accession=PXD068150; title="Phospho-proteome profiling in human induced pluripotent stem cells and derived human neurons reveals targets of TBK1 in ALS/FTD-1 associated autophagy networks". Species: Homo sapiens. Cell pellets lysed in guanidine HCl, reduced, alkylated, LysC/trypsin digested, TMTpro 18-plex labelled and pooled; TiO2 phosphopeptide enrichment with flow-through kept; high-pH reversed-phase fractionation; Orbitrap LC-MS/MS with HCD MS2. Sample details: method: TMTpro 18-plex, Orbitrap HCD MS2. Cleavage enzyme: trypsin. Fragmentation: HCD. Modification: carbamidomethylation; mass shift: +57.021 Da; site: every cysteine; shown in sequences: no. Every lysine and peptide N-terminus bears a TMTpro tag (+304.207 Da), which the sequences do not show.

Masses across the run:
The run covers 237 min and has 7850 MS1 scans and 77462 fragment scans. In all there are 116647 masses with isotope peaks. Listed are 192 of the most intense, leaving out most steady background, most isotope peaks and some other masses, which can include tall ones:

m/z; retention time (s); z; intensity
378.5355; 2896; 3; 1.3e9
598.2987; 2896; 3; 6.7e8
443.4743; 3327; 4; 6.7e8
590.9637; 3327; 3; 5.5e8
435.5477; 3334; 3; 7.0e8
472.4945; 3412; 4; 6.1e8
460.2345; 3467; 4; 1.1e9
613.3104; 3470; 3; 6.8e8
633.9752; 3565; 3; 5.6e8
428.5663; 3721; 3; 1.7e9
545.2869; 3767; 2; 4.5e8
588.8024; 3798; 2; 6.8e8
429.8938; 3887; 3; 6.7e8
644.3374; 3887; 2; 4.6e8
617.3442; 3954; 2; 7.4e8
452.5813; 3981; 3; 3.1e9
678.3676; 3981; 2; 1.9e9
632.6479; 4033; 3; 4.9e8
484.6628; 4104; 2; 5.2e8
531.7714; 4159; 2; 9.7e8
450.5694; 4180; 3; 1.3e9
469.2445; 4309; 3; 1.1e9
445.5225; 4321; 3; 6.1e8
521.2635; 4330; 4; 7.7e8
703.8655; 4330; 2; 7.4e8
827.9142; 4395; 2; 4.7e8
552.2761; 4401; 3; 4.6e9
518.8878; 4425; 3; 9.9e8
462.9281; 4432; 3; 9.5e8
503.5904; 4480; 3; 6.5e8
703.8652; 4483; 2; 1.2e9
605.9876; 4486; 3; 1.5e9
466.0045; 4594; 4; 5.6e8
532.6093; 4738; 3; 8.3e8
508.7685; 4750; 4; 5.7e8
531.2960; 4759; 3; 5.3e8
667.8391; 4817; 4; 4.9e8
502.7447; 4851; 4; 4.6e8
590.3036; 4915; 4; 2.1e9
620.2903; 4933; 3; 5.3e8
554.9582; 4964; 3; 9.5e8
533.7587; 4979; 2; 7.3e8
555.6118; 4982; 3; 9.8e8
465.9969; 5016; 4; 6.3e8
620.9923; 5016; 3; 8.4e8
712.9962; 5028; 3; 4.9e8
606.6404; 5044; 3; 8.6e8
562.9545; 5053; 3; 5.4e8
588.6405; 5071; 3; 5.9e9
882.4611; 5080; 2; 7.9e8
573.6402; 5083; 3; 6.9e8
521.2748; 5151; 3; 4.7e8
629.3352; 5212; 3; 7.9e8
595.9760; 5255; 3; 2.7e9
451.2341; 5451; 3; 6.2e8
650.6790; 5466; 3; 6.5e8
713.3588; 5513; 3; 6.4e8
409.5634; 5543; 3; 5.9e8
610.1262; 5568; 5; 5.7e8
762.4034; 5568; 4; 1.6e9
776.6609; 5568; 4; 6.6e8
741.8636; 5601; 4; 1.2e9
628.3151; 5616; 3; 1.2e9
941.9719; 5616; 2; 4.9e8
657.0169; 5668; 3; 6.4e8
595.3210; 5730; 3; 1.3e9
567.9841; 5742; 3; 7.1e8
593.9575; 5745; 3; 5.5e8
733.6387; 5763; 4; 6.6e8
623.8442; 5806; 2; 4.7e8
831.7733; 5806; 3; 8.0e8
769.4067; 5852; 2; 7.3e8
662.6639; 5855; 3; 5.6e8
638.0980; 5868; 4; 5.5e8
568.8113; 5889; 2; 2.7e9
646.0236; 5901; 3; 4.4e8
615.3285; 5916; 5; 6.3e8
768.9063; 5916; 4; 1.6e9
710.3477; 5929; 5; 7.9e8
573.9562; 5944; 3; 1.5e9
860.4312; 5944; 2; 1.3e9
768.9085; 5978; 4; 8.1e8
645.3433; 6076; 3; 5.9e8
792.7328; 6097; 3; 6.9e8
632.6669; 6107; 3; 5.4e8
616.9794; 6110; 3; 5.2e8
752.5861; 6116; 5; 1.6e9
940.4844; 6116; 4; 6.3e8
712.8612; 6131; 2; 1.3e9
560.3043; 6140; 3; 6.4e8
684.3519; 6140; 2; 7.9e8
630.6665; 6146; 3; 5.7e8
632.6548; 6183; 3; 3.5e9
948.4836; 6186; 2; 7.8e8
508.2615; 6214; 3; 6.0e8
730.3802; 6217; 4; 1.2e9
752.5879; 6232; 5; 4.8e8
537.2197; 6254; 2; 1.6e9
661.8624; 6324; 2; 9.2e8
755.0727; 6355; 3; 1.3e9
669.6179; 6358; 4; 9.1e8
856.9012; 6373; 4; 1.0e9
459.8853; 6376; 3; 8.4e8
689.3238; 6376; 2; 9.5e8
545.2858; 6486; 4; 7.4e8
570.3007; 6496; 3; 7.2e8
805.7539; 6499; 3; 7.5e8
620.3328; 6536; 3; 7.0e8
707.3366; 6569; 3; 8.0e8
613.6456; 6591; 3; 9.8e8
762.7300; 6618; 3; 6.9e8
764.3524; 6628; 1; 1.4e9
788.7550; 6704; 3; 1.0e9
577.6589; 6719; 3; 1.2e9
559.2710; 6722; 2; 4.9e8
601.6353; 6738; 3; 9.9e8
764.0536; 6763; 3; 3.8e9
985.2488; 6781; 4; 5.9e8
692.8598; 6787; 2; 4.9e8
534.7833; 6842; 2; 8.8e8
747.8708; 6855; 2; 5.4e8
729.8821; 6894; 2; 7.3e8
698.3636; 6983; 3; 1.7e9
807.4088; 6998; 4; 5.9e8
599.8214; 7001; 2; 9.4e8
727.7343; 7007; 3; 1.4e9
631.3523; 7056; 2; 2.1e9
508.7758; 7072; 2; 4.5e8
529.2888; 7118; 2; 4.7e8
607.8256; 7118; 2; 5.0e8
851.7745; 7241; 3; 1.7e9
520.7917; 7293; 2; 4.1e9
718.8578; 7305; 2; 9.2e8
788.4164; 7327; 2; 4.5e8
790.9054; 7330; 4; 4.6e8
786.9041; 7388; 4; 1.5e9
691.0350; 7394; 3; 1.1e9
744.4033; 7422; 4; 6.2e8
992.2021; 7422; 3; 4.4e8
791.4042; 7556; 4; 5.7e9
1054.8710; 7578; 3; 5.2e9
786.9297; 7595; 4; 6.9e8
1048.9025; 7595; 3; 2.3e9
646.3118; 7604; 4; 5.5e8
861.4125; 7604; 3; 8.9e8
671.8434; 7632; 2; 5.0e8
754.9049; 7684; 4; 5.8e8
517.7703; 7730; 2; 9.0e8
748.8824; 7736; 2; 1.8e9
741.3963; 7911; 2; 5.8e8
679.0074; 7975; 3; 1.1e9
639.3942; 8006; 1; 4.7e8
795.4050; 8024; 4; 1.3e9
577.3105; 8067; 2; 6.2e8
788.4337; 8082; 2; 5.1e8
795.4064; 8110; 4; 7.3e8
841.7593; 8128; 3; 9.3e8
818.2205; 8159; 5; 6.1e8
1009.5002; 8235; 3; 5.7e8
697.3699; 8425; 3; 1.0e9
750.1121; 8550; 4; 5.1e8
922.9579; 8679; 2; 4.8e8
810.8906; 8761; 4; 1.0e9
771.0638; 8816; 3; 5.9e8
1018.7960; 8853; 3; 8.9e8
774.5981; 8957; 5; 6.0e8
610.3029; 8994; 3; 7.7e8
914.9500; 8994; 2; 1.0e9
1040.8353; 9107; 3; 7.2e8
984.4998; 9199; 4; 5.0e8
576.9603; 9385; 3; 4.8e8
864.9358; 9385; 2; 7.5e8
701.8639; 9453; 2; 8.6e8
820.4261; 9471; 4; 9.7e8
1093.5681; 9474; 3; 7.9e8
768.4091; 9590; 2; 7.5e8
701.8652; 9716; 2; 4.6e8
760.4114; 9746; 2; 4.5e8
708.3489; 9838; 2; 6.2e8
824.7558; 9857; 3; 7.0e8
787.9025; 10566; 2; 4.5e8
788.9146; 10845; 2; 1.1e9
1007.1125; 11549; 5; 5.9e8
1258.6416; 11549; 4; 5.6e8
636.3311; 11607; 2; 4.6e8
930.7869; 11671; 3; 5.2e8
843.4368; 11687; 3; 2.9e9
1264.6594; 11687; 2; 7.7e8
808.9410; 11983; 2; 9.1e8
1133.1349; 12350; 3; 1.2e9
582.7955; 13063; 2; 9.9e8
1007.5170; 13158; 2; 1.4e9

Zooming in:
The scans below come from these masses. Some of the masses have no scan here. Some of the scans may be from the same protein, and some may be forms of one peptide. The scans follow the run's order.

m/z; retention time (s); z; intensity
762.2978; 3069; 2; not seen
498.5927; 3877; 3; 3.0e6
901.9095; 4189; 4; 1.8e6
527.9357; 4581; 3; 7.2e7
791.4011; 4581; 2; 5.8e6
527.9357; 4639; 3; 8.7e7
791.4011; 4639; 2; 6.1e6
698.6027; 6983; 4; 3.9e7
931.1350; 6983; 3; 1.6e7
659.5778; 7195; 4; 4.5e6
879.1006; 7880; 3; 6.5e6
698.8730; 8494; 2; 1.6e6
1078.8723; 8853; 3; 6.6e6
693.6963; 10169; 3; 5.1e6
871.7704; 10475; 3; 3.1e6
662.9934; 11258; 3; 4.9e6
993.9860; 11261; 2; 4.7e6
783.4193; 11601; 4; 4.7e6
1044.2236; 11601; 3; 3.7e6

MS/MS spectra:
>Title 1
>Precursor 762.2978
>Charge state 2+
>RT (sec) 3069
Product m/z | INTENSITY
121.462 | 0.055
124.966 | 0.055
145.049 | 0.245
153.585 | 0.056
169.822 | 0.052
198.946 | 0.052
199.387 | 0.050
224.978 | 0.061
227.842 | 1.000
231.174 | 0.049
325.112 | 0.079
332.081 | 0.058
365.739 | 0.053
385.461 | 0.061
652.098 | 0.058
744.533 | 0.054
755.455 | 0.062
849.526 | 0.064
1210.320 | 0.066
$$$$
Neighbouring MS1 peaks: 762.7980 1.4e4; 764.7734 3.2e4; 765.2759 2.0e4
Sequence: unassigned

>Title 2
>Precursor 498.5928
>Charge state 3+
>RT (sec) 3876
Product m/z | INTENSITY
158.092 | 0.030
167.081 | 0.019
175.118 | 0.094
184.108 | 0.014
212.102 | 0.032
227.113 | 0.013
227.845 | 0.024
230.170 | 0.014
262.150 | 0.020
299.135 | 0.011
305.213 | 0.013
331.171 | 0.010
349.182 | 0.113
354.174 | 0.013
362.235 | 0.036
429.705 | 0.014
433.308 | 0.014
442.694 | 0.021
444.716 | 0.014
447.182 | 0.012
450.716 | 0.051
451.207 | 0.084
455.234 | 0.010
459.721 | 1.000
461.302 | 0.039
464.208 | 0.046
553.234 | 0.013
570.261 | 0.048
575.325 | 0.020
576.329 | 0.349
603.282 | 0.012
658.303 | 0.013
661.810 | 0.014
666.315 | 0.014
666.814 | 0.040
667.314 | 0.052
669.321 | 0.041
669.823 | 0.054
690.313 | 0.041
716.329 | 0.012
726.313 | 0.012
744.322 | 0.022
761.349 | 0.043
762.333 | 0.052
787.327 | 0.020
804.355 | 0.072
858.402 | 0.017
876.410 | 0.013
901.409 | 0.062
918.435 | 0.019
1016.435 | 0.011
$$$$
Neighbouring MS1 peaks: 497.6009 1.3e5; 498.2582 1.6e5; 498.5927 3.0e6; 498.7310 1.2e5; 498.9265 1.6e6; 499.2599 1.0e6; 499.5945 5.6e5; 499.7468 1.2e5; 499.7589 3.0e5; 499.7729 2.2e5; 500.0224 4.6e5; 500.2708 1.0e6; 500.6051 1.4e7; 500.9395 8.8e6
Sequence: GVDPNSRN(deam)SSR, 99%
From: Jupiter microtubule associated homolog 1 (JPT1, Q9UK76)
Assigned peaks: 158.092 is y_1-NH3, 175.118 is y_1, 184.108 is int. PN-CO, 212.102 is int. PN, 262.150 is y_2, 299.135 is int. PNS, 305.213 is whole tag, 331.171 is y_3-H2O, 349.182 is y_3, 354.174 is y_6++, 362.235 is b_1, 433.308 is a_2, 447.182 is y_4-NH3, 450.716 is y_8-H2O++, 451.207 is y_8-NH3++, 455.234 is int. PNSR, 459.721 is y_8++, 461.302 is b_2, 464.208 is y_4, 570.261 is int. PNSRN(deam), 576.329 is b_3, 603.282 is y_5-NH3, 690.313 is y_6-NH3, 804.355 is y_7-NH3, 901.409 is y_8-NH3, 918.435 is y_8, 1016.435 is y_9-NH3

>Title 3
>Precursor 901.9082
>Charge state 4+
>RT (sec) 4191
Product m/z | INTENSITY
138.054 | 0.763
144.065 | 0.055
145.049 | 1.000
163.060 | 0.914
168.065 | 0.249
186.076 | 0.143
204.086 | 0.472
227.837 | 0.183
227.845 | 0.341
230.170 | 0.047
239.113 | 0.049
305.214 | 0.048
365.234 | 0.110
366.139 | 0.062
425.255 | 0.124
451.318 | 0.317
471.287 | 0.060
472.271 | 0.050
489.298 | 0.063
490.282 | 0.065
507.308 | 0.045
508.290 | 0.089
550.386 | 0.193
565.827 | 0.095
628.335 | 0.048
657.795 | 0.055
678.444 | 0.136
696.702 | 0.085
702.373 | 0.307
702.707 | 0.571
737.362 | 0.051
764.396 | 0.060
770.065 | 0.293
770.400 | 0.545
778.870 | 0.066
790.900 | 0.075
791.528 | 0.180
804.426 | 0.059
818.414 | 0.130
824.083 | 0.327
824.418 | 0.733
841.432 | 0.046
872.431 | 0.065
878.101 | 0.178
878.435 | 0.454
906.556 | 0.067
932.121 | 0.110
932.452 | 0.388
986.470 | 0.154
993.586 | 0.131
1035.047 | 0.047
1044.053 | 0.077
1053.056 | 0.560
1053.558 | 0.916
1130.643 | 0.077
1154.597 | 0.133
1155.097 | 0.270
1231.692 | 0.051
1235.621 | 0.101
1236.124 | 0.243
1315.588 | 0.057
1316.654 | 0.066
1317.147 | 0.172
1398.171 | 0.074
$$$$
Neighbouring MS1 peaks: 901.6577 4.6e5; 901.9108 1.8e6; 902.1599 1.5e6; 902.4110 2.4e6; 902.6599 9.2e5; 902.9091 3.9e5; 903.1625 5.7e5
Sequence: DN(HexNAc2Hex8)HTHSDIQVK, 90%
From: 5'-3' exonuclease PLD3 (PLD3, Q8IV08)
Assigned peaks: 138.054 is HexNAc fragment oxonium, 144.065 is HexNAc fragment oxonium, 168.065 is HexNAc-2H2O oxonium, 186.076 is HexNAc-H2O oxonium, 204.086 is HexNAc oxonium, 305.214 is whole tag, 366.139 is HexHexNAc oxonium, 451.318 is y_1, 550.386 is y_2, 565.827 is y_7++, 678.444 is y_3, 702.373 is Y1+++, 702.707 is Y1+++ 13C, 770.065 is Y2+++, 770.400 is Y2+++ 13C, 791.528 is y_4, 824.083 is Y3+++, 824.418 is Y3+++ 13C, 878.101 is Y4+++, 878.435 is Y4+++ 13C, 906.556 is y_5, 932.121 is Y5+++, 993.586 is y_6, 1053.056 is Y1++, 1053.558 is Y1++ 13C, 1130.643 is y_7, 1154.597 is Y2++, 1155.097 is Y2++ 13C, 1231.692 is y_8, 1235.621 is Y3++, 1236.124 is Y3++ 13C, 1316.654 is Y4++, 1317.147 is Y4++ 13C

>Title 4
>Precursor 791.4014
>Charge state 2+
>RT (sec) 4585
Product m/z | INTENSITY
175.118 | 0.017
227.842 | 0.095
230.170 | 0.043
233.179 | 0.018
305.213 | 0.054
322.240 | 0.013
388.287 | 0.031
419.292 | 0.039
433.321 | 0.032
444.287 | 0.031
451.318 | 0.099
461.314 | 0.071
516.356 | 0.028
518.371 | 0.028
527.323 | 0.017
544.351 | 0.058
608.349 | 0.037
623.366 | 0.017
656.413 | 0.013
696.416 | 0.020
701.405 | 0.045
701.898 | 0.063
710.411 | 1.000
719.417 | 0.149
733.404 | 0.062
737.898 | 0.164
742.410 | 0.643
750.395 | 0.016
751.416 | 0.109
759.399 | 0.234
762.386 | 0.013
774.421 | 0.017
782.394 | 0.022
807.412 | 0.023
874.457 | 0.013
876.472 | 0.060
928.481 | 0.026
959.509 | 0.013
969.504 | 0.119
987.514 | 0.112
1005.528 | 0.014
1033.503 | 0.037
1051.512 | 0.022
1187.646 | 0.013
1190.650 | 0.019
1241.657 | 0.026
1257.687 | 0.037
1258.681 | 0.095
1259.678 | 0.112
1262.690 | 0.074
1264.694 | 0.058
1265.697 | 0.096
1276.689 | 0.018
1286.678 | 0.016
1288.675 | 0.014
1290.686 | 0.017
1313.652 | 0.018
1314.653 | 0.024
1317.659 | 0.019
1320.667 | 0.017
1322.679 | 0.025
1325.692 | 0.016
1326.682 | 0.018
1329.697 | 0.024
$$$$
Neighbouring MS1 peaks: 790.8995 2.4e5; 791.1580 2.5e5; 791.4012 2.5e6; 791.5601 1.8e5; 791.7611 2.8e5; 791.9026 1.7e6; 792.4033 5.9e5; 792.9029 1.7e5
Sequence: RM(ox)PS(ph)SGDK, 75%; else RM(ox)PSS(ph)GDK, 20%
Same sequence; the site is what is uncertain.
From: Macrophage immunometabolism regulator (MACIR, Q96GV9)
Assigned peaks for the leading candidate: 305.213 is whole tag, 433.321 is a_1, 451.318 is y_1, 461.314 is b_1, 544.351 is b_2-CH4SO, 608.349 is b_2, 623.366 is y_3, 742.410 is parent-H3PO4++, 759.399 is parent-CH4SO++, 774.421 is b_4-H3PO4, 782.394 is parent-H2O++, 876.472 is y_6-H3PO4, 1033.503 is b_7-H3PO4

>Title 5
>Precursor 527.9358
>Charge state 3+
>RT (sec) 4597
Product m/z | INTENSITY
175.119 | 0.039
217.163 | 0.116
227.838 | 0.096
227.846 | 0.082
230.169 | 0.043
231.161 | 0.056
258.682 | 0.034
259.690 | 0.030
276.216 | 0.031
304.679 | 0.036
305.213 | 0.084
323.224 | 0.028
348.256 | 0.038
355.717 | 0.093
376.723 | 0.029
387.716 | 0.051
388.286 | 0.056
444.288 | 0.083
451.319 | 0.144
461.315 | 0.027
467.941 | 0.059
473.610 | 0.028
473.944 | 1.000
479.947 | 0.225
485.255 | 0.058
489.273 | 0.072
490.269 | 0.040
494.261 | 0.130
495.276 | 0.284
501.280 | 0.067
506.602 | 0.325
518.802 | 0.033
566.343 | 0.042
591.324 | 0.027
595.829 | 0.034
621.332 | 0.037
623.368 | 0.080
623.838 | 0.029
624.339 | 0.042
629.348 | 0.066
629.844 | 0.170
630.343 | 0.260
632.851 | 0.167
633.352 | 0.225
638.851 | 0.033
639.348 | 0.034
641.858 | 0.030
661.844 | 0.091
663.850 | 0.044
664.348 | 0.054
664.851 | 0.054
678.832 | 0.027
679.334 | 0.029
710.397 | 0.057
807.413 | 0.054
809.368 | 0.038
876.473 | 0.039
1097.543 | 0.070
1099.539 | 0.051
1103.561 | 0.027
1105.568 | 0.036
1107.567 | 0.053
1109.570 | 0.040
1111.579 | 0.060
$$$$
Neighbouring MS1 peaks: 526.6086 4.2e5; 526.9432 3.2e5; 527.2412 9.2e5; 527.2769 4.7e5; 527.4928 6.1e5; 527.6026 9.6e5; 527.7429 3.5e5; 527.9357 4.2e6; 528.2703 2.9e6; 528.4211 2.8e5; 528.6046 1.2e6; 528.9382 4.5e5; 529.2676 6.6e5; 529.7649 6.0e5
Sequence: RM(ox)PS(ph)SGDK, 98%
From: Macrophage immunometabolism regulator (MACIR, Q96GV9)
Assigned peaks: 231.161 is b_1++, 304.679 is b_2++, 305.213 is whole tag, 387.716 is b_4-H3PO4++, 451.319 is y_1, 461.315 is b_1, 495.276 is parent-H3PO4+++, 506.602 is parent-CH4SO+++, 566.343 is y_2, 591.324 is b_2-NH3, 623.368 is y_3, 710.397 is y_4, 876.473 is y_6-H3PO4

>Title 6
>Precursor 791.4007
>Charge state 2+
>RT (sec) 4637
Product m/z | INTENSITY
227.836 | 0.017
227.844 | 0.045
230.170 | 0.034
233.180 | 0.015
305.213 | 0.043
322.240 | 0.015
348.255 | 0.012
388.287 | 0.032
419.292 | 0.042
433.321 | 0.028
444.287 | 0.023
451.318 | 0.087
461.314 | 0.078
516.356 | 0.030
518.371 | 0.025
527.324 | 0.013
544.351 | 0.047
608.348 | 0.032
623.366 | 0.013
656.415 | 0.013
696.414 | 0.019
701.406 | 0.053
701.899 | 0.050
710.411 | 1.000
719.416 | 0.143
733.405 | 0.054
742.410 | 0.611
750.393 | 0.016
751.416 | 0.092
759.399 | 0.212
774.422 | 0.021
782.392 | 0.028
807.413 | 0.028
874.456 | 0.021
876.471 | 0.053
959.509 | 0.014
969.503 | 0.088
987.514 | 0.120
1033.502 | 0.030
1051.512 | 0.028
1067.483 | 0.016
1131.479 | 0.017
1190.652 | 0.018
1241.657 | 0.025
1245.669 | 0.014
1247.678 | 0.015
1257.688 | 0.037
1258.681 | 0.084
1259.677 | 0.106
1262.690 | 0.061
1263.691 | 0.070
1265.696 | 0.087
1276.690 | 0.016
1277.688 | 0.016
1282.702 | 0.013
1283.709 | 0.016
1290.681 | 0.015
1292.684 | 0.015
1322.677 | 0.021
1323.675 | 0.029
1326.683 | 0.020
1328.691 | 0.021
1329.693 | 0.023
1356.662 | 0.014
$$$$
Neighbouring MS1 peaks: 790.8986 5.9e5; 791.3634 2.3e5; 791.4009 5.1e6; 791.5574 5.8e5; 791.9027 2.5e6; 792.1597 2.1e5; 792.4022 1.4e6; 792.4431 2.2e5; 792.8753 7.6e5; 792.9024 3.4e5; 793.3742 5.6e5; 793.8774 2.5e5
Same neutral mass as scan 5, in a different charge state. Shared peaks include that scan's b_1, y_1 and y_3.
Sequence: RM(ox)PS(ph)SGDK, 70%; else RM(ox)PSS(ph)GDK, 25%
Same sequence; the site is what is uncertain.
From: Macrophage immunometabolism regulator (MACIR, Q96GV9)
Assigned peaks for the leading candidate: 305.213 is whole tag, 433.321 is a_1, 451.318 is y_1, 461.314 is b_1, 544.351 is b_2-CH4SO, 608.348 is b_2, 623.366 is y_3, 742.410 is parent-H3PO4++, 759.399 is parent-CH4SO++, 774.422 is b_4-H3PO4, 782.392 is parent-H2O++, 876.471 is y_6-H3PO4, 1033.502 is b_7-H3PO4, 1067.483 is b_7-CH4SO, 1131.479 is b_7

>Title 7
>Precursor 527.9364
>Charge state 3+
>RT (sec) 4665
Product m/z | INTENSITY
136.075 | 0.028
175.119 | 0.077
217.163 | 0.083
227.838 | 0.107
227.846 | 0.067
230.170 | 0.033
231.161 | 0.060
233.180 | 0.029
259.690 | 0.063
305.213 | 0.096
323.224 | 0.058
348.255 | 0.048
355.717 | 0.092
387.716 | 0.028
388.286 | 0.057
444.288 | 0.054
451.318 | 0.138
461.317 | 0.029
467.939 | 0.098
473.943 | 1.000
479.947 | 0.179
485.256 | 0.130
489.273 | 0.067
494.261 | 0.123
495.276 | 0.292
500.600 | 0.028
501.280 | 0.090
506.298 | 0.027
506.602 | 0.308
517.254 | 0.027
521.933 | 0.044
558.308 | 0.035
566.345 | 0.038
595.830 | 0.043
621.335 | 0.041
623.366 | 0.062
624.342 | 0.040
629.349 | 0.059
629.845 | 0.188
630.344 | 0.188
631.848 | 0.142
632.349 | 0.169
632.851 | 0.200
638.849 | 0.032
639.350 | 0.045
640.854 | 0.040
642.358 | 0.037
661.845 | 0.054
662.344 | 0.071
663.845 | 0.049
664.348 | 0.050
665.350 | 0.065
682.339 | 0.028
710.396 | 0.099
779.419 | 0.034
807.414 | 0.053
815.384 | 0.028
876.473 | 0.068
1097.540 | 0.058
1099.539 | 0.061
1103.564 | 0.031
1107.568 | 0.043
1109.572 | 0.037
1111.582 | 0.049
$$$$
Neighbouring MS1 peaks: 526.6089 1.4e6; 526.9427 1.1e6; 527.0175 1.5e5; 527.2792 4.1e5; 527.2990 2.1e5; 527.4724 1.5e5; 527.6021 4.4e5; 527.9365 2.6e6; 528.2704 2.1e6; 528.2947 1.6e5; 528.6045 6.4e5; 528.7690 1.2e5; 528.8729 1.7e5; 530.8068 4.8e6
Same precursor as scan 5. Shared peaks include that scan's b_1, b_1++, y_1, y_2, y_3 and y_4.
Sequence: RM(ox)PS(ph)SGDK, 95%
From: Macrophage immunometabolism regulator (MACIR, Q96GV9)
Assigned peaks: 231.161 is b_1++, 305.213 is whole tag, 387.716 is b_4-H3PO4++, 451.318 is y_1, 461.317 is b_1, 495.276 is parent-H3PO4+++, 506.602 is parent-CH4SO+++, 517.254 is b_7-H3PO4++, 521.933 is parent-H2O+++, 566.345 is y_2, 623.366 is y_3, 710.396 is y_4, 779.419 is y_5-H3PO4, 876.473 is y_6-H3PO4

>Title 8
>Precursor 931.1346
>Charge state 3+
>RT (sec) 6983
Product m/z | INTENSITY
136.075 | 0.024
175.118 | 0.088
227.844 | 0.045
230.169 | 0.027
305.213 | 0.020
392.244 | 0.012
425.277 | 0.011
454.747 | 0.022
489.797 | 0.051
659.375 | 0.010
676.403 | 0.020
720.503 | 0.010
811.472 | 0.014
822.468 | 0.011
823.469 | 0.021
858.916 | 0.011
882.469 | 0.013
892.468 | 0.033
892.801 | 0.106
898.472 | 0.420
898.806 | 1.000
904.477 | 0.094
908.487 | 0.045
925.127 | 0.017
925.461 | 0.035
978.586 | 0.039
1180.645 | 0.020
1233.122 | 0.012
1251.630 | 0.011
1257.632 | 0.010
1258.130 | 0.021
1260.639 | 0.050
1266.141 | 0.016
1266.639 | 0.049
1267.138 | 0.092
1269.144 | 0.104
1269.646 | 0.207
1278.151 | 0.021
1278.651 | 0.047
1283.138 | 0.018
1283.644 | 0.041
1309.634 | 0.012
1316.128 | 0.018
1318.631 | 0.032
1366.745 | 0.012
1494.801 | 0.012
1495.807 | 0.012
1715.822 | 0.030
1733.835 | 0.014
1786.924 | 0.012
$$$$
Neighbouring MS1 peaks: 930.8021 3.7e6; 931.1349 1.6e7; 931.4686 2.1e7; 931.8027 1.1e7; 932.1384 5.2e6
Sequence: SQRYS(ph)GAYGASVSDEELKR, 98%
From: MICOS complex subunit MIC19 (CHCHD3, Q9NX63)
Assigned peaks: 136.075 is imm(Y), 175.118 is y_1, 305.213 is whole tag, 392.244 is b_1, 425.277 is y_4++, 454.747 is b_5-H3PO4++, 489.797 is y_5++, 659.375 is b_3-NH3, 676.403 is b_3, 720.503 is y_3, 898.472 is parent-H3PO4+++, 898.806 is parent-H3PO4+++ 13C, 908.487 is b_5-H3PO4, 925.127 is parent-H2O+++, 925.461 is parent-NH3+++, 978.586 is y_5, 1180.645 is y_7, 1366.745 is y_9, 1494.801 is y_11, 1495.807 is y_11 13C, 1715.822 is b_14-H3PO4

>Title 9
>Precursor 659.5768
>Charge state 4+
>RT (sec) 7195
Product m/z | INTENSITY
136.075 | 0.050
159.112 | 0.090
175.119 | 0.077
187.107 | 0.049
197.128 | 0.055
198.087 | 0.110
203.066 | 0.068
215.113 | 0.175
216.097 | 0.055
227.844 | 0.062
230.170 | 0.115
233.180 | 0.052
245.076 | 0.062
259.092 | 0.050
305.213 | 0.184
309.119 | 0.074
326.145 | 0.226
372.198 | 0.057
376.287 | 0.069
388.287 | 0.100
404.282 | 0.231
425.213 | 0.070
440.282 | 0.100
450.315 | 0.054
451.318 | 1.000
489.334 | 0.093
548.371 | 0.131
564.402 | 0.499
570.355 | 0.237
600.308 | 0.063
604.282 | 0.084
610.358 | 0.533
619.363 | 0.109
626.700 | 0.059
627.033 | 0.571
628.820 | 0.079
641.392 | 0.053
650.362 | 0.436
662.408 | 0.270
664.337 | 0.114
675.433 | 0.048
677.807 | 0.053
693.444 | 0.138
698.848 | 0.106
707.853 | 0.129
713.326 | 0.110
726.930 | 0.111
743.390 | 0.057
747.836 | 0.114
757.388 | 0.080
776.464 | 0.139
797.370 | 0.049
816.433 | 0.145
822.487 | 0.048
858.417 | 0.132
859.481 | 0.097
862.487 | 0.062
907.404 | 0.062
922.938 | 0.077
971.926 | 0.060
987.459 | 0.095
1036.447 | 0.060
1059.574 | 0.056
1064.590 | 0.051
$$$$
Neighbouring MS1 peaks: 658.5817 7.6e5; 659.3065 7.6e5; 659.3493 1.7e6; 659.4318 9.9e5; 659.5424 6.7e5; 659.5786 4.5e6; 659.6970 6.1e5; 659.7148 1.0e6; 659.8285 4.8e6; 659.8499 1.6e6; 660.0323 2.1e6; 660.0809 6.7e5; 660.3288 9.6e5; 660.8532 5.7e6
Sequence: SQRYS(ph)GAYGASVSDEELK, 65%; else S(ph)QRYSGAYGASVSDEELK, 30%
Same sequence; the site is what is uncertain.
From: MICOS complex subunit MIC19 (CHCHD3, Q9NX63)
Assigned peaks for the leading candidate: 136.075 is imm(Y), 198.087 is int. GAS-H2O, 216.097 is int. GAS, 305.213 is whole tag, 451.318 is y_1, 564.402 is y_2, 600.308 is b_8-H3PO4++, 628.820 is b_9-H3PO4++, 664.337 is b_10-H3PO4++, 675.433 is y_3-H2O, 677.807 is b_9++, 693.444 is y_3, 707.853 is b_11-H3PO4++, 713.326 is b_10++, 747.836 is b_11-H2O++, 757.388 is b_12-H3PO4++, 797.370 is b_12-H2O++, 822.487 is y_4, 858.417 is b_14-H3PO4++, 907.404 is b_14++, 922.938 is b_15-H3PO4++, 971.926 is b_15++, 987.459 is b_16-H3PO4++, 1036.447 is b_16++

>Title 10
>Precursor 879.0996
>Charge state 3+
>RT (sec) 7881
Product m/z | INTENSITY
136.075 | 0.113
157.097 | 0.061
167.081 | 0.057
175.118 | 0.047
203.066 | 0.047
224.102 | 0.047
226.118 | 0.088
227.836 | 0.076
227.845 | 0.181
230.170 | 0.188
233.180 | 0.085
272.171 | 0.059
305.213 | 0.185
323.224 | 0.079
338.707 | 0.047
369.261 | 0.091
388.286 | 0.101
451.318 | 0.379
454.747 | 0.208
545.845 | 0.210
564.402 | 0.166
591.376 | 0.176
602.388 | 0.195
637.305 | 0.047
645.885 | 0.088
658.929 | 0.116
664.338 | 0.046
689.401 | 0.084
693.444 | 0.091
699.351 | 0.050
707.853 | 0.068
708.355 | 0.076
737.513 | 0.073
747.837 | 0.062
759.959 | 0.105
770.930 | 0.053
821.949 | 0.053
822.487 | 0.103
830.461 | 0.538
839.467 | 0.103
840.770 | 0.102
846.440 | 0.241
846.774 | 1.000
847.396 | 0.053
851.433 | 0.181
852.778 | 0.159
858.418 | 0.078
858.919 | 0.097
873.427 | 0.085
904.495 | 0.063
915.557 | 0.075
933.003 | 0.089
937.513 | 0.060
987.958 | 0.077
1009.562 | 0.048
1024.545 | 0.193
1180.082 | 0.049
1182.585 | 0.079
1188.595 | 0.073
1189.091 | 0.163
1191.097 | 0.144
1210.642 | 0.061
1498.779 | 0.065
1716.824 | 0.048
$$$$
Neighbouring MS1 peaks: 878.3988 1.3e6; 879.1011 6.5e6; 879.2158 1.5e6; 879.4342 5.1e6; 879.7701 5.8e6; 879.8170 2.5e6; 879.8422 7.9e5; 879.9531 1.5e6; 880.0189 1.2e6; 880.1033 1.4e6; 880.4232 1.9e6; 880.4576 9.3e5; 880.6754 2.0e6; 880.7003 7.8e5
Against scan 8, this peptide measures about 156.11 Da lighter. Shifted by that mass: that scan's y_3 to 564.402 (y_2 here), y_5 to 822.487 (y_4 here), y_7 to 1024.545 (y_6 here), y_9 to 1210.642 (y_8 here).
Sequence: SQRYS(ph)GAYGASVSDEELK, 98%
From: MICOS complex subunit MIC19 (CHCHD3, Q9NX63)
Assigned peaks: 136.075 is imm(Y), 305.213 is whole tag, 338.707 is b_3++, 451.318 is y_1, 454.747 is b_5-H3PO4++, 564.402 is y_2, 664.338 is b_10-H3PO4++, 693.444 is y_3, 707.853 is b_11-H3PO4++, 708.355 is b_11-H3PO4++ 13C, 747.837 is b_11-H2O++, 822.487 is y_4, 839.467 is b_4, 846.440 is parent-H3PO4+++, 858.418 is b_14-H3PO4++, 858.919 is b_14-H3PO4++ 13C, 873.427 is parent-NH3+++, 937.513 is y_5, 1024.545 is y_6, 1210.642 is y_8

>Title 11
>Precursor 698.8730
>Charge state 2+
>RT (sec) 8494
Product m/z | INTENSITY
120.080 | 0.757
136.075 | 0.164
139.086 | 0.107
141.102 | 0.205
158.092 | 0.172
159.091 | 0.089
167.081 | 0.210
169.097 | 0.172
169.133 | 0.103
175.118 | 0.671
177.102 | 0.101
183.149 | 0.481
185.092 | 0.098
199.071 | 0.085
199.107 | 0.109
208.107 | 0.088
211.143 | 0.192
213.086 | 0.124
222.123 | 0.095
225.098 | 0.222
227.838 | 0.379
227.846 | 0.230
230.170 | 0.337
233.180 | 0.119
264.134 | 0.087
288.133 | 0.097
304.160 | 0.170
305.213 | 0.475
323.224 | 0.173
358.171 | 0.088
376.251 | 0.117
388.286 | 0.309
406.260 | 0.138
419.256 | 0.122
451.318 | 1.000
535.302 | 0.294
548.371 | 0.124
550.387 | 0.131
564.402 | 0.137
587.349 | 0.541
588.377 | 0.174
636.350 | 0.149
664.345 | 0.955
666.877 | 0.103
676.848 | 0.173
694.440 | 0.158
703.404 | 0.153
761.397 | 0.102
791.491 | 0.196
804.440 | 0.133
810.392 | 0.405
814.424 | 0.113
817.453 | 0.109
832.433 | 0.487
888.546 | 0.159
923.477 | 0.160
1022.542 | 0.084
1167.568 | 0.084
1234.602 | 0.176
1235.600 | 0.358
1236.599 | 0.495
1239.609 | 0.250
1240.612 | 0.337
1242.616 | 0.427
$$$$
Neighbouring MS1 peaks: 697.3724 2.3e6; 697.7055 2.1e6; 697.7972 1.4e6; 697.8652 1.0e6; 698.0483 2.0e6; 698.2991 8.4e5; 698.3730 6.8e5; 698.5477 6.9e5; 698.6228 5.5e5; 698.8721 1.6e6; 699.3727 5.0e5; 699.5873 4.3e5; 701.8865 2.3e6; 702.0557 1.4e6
Sequence: NFEDIVAER, 99%
From: CWF19-like protein 2 (CWF19L2, Q2TBE0)
Assigned peaks: 120.080 is imm(F), 158.092 is y_1-NH3, 175.118 is y_1, 304.160 is y_2, 305.213 is whole tag, 358.171 is y_3-NH3, 419.256 is b_1, 587.349 is y_5, 810.392 is b_4, 923.477 is b_5, 1022.542 is b_6

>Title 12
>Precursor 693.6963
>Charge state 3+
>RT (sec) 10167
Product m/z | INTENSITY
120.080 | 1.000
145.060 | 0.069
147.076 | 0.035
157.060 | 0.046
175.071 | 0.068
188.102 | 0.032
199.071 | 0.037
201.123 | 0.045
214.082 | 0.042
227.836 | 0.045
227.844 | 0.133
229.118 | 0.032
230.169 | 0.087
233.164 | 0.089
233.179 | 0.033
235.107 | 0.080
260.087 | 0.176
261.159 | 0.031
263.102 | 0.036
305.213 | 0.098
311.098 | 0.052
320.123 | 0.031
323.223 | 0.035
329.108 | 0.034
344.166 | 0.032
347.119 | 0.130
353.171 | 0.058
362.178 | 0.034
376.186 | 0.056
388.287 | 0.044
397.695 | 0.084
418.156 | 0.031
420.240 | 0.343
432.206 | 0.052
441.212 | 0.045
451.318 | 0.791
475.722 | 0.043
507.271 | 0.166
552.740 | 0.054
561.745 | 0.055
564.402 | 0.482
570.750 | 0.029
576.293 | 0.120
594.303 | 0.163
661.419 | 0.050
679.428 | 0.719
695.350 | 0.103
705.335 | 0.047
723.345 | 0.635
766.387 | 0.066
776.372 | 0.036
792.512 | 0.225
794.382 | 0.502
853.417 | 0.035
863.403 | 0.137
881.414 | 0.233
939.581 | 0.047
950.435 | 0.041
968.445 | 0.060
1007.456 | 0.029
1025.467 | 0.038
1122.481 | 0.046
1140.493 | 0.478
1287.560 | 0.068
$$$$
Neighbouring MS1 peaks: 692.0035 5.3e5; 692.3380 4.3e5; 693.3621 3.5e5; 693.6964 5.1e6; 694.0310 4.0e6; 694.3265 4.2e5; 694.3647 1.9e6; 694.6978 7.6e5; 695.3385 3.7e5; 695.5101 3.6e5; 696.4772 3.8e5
Sequence: N(deam)SSEASSGDFLDLK, 99%
From: Jupiter microtubule associated homolog 1 (JPT1, Q9UK76)
Assigned peaks: 120.080 is imm(F), 145.060 is int. SG, 147.076 is int. SS-CO, 157.060 is int. SS-H2O, 175.071 is int. SS, 201.123 is int. LD-CO, 229.118 is int. LD, 233.164 is int. FL-CO, 235.107 is int. DF-CO, 260.087 is int. SGD, 261.159 is int. FL, 263.102 is int. DF, 305.213 is whole tag, 320.123 is int. GDF, 347.119 is int. SSGD, 376.186 is int. DFL, 420.240 is b_1, 451.318 is y_1, 507.271 is b_2, 564.402 is y_2, 576.293 is b_3-H2O, 594.303 is b_3, 661.419 is y_3-H2O, 679.428 is y_3, 695.350 is a_4, 705.335 is b_4-H2O, 723.345 is b_4, 766.387 is a_5, 776.372 is b_5-H2O, 792.512 is y_4, 794.382 is b_5, 853.417 is a_6, 863.403 is b_6-H2O, 881.414 is b_6, 939.581 is y_5, 950.435 is b_7-H2O, 968.445 is b_7, 1007.456 is b_8-H2O, 1025.467 is b_8, 1122.481 is b_9-H2O, 1140.493 is b_9, 1287.560 is b_10

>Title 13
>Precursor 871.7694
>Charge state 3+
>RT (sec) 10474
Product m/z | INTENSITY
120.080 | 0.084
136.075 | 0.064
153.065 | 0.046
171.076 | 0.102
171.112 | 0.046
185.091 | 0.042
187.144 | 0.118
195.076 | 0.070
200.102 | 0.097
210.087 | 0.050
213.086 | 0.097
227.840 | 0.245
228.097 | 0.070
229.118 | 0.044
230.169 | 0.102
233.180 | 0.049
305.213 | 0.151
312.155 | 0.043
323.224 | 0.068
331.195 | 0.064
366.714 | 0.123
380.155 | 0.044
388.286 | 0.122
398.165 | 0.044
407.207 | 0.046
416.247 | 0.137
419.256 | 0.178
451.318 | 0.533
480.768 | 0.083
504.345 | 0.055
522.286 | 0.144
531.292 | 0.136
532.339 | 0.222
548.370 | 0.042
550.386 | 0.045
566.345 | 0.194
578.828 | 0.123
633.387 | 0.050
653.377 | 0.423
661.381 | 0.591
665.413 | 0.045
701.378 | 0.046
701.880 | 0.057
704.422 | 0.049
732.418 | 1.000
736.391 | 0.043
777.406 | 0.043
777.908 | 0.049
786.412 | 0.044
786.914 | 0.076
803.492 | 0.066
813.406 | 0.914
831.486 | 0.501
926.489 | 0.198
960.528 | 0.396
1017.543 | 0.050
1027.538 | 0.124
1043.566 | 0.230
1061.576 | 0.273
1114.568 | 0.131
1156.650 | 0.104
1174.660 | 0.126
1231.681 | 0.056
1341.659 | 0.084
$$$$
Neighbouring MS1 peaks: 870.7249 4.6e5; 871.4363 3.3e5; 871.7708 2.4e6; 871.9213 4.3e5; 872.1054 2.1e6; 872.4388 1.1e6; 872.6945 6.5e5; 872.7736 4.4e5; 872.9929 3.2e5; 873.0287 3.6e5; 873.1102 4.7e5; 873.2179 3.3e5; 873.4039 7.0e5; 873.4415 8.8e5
Sequence: NLEAVETLGS(ph)TSTICSDK, 65%; else NLEAVETLGST(ph)STICSDK, 30%
Same sequence; the site is what is uncertain.
From: Sodium/potassium-transporting ATPase subunit alpha-1 (ATP1A1, P05023) (or a close relative)
Assigned peaks for the leading candidate: 171.112 is int. AV, 229.118 is int. VE, 305.213 is whole tag, 407.207 is y_4++, 419.256 is b_1, 451.318 is y_1, 504.345 is a_2, 532.339 is b_2, 566.345 is y_2, 633.387 is a_3, 653.377 is y_3, 661.381 is b_3, 704.422 is a_4, 732.418 is b_4, 803.492 is a_5, 813.406 is y_4, 831.486 is b_5, 926.489 is y_5, 960.528 is b_6, 1027.538 is y_6, 1043.566 is b_7-H2O, 1061.576 is b_7, 1114.568 is y_7, 1156.650 is b_8-H2O, 1174.660 is b_8, 1231.681 is b_9, 1341.659 is y_10-H3PO4

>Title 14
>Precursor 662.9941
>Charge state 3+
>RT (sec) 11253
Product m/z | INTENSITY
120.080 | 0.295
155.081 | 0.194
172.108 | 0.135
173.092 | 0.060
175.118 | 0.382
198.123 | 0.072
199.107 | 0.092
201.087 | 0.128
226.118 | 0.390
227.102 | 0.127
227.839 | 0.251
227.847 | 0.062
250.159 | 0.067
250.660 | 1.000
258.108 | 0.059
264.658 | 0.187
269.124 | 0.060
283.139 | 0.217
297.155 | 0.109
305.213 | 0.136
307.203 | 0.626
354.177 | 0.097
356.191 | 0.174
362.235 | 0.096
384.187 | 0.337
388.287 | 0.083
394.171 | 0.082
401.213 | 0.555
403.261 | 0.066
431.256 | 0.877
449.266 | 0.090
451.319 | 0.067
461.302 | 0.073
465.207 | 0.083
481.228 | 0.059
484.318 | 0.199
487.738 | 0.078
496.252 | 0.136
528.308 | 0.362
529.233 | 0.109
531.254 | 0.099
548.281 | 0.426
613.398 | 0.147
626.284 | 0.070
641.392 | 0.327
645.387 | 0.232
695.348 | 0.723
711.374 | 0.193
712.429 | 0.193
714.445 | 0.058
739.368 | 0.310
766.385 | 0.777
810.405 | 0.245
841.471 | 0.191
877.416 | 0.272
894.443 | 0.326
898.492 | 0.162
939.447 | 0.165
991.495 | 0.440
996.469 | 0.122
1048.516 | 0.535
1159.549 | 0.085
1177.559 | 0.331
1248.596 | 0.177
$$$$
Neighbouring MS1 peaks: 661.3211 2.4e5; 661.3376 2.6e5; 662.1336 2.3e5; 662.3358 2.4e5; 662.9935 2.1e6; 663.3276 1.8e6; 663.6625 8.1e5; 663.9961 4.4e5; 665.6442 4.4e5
Sequence: GS(ph)PLAEGPQAFFPER, 99%
From: RelA-associated inhibitor (PPP1R13L, Q8WUF5)
Assigned peaks: 120.080 is imm(F), 155.081 is int. GP, 173.092 is int. AE-CO, 175.118 is y_1, 198.123 is int. PQ-CO, 199.107 is int. PE-CO, 201.087 is int. AE, 226.118 is int. PQ, 227.102 is int. PE, 258.108 is int. AEG, 283.139 is int. GPQ, 297.155 is int. PQA, 305.213 is whole tag, 354.177 is int. GPQA, 362.235 is b_1, 384.187 is y_3-NH3, 401.213 is y_3, 431.256 is b_2-H3PO4, 487.738 is y_8-NH3++, 496.252 is y_8++, 528.308 is b_3-H3PO4, 529.233 is b_2, 531.254 is y_4-NH3, 548.281 is y_4, 626.284 is b_3, 641.392 is b_4-H3PO4, 695.348 is y_5, 711.374 is a_4, 712.429 is b_5-H3PO4, 739.368 is b_4, 766.385 is y_6, 810.405 is b_5, 841.471 is b_6-H3PO4, 877.416 is y_7-NH3, 894.443 is y_7, 898.492 is b_7-H3PO4, 939.447 is b_6, 991.495 is y_8, 996.469 is b_7, 1048.516 is y_9, 1159.549 is y_10-H2O, 1177.559 is y_10, 1248.596 is y_11

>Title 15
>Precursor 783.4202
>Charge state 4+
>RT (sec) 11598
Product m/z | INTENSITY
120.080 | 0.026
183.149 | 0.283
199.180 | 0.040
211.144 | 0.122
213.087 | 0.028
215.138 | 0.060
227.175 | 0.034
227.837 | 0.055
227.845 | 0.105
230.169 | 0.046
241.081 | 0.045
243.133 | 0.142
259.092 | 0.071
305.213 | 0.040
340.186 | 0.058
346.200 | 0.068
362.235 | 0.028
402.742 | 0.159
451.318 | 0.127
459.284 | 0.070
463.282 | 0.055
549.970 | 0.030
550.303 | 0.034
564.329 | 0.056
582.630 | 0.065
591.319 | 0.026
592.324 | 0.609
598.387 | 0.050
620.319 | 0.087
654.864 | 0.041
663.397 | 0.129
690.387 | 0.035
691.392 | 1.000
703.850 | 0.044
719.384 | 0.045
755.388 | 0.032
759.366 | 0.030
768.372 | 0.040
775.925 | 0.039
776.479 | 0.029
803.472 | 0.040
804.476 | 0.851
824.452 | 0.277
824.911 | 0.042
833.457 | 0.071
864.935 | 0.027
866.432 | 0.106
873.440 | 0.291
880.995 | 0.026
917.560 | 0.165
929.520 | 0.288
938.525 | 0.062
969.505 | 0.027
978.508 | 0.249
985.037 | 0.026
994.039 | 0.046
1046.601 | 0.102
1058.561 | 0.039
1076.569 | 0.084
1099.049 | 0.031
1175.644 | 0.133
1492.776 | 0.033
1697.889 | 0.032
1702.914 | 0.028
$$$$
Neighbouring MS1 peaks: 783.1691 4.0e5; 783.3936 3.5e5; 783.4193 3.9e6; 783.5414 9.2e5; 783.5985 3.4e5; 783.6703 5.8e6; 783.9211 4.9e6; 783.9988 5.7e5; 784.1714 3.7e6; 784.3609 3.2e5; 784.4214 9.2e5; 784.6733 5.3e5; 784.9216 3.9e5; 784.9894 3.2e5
Sequence: GTEVLLEEPLPLETARES(ph)PSFK, 75%; else GTEVLLEEPLPLETARESPS(ph)FK, 15%
Same sequence; the site is what is uncertain.
From: Zinc finger protein 263 (ZNF263, O14978)
Assigned peaks for the leading candidate: 120.080 is imm(F), 183.149 is int. PL-CO, 199.180 is int. LL-CO, 211.144 is int. PL, 215.138 is int. LE-CO, 227.175 is int. LL, 241.081 is int. EE-H2O, 243.133 is int. LE, 259.092 is int. EE, 305.213 is whole tag, 340.186 is int. EPL, 362.235 is b_1, 451.318 is y_1, 463.282 is b_2, 564.329 is a_3, 582.630 is y_12+++, 592.324 is b_3, 598.387 is y_2, 620.319 is y_13+++, 654.864 is y_9-H3PO4++, 663.397 is a_4, 691.392 is b_4, 703.850 is y_9++, 719.384 is y_10-H3PO4++, 759.366 is y_10-H2O++, 768.372 is y_10++, 775.925 is y_11-H3PO4++, 776.479 is a_5, 804.476 is b_5, 824.452 is y_12-H3PO4++, 824.911 is y_11++, 864.935 is y_12-NH3++, 873.440 is y_12++, 880.995 is y_13-H3PO4++, 917.560 is b_6, 929.520 is y_14-H3PO4++, 969.505 is y_14-H2O++, 978.508 is y_14++, 994.039 is y_15-H3PO4++, 1046.601 is b_7, 1058.561 is y_16-H3PO4++, 1175.644 is b_8

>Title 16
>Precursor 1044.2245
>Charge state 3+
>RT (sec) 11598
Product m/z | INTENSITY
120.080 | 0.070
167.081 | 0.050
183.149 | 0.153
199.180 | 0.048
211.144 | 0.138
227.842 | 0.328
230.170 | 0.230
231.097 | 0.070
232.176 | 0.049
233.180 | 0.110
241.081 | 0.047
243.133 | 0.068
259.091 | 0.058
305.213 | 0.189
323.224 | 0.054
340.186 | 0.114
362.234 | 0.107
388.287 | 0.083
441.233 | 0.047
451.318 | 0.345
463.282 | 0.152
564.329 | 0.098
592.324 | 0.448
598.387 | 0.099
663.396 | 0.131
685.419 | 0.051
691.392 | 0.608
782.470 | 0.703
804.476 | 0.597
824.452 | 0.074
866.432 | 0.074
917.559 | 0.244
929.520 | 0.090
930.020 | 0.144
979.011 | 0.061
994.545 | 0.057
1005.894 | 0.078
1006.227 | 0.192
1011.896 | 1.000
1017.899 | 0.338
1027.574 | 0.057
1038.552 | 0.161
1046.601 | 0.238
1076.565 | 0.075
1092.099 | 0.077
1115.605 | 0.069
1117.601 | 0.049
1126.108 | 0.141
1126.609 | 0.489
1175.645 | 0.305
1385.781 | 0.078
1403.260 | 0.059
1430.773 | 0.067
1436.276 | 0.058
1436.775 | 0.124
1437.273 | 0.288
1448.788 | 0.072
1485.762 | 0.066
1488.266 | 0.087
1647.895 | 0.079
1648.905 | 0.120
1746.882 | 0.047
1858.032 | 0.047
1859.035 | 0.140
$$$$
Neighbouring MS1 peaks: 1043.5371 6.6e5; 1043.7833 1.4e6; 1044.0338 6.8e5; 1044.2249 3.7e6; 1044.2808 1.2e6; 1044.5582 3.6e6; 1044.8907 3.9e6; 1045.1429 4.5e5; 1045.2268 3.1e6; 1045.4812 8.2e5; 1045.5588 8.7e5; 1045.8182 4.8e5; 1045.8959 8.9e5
Sequence: GTEVLLEEPLPLETARES(ph)PSFK, 90%; else GTEVLLEEPLPLET(ph)ARESPSFK, 5%
Same sequence; the site is what is uncertain.
From: Zinc finger protein 263 (ZNF263, O14978)
Assigned peaks for the leading candidate: 120.080 is imm(F), 183.149 is int. PL-CO, 211.144 is int. PL, 231.097 is int. TE, 241.081 is int. EE-H2O, 243.133 is int. LE, 259.091 is int. EE, 305.213 is whole tag, 340.186 is int. EPL, 362.234 is b_1, 441.233 is int. PLET, 451.318 is y_1, 463.282 is b_2, 564.329 is a_3, 592.324 is b_3, 598.387 is y_2, 663.396 is a_4, 685.419 is y_3, 691.392 is b_4, 782.470 is y_4, 804.476 is b_5, 824.452 is y_12-H3PO4++, 917.559 is b_6, 929.520 is y_14-H3PO4++, 930.020 is y_14-H3PO4++ 13C, 1038.552 is parent-NH3+++, 1046.601 is b_7, 1126.108 is b_18-H3PO4++, 1175.645 is b_8, 1385.781 is b_10, 1647.895 is y_12-H3PO4, 1648.905 is y_12-H3PO4 13C, 1858.032 is y_14-H3PO4

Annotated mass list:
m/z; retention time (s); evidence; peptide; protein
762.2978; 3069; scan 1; unassigned; -
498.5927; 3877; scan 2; GVDPNSRN(deam)SSR; JPT1
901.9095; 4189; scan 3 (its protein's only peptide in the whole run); DN(HexNAc2Hex8)HTHSDIQVK; PLD3 (rests on one peptide)
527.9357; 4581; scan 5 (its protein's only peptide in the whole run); RM(ox)PS(ph)SGDK; MACIR (rests on one peptide)
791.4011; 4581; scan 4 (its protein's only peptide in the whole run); RM(ox)PS(ph)SGDK (site uncertain); MACIR (rests on one peptide)
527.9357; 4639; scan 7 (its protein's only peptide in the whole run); RM(ox)PS(ph)SGDK; MACIR (rests on one peptide)
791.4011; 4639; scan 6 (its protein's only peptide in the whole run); RM(ox)PS(ph)SGDK (site uncertain); MACIR (rests on one peptide)
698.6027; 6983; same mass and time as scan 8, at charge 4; SQRYS(ph)GAYGASVSDEELKR; CHCHD3
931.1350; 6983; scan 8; SQRYS(ph)GAYGASVSDEELKR; CHCHD3
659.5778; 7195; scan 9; SQRYS(ph)GAYGASVSDEELK (site uncertain); CHCHD3
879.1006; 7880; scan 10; SQRYS(ph)GAYGASVSDEELK; CHCHD3
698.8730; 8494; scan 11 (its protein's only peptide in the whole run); NFEDIVAER; CWF19L2 (rests on one peptide)
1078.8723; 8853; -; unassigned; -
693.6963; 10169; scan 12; N(deam)SSEASSGDFLDLK; JPT1
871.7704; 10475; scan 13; NLEAVETLGS(ph)TSTICSDK (site uncertain); ATP1A1 (or a close relative)
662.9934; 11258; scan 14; GS(ph)PLAEGPQAFFPER; PPP1R13L
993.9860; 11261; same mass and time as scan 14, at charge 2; GS(ph)PLAEGPQAFFPER; PPP1R13L
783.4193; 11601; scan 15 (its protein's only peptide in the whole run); GTEVLLEEPLPLETARES(ph)PSFK (site uncertain); ZNF263 (rests on one peptide)
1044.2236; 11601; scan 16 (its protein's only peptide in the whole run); GTEVLLEEPLPLETARES(ph)PSFK (site uncertain); ZNF263 (rests on one peptide)

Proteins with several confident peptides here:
- Scans 2 and 12: 2 peptides of Jupiter microtubule associated homolog 1 (JPT1, Q9UK76). These scans cover residues 9-19 and 86-99 of its 154 residues.
- Scans 8, 9 and 10: 2 peptides of MICOS complex subunit MIC19 (CHCHD3, Q9NX63). These scans cover residues 46-64 of its 227 residues.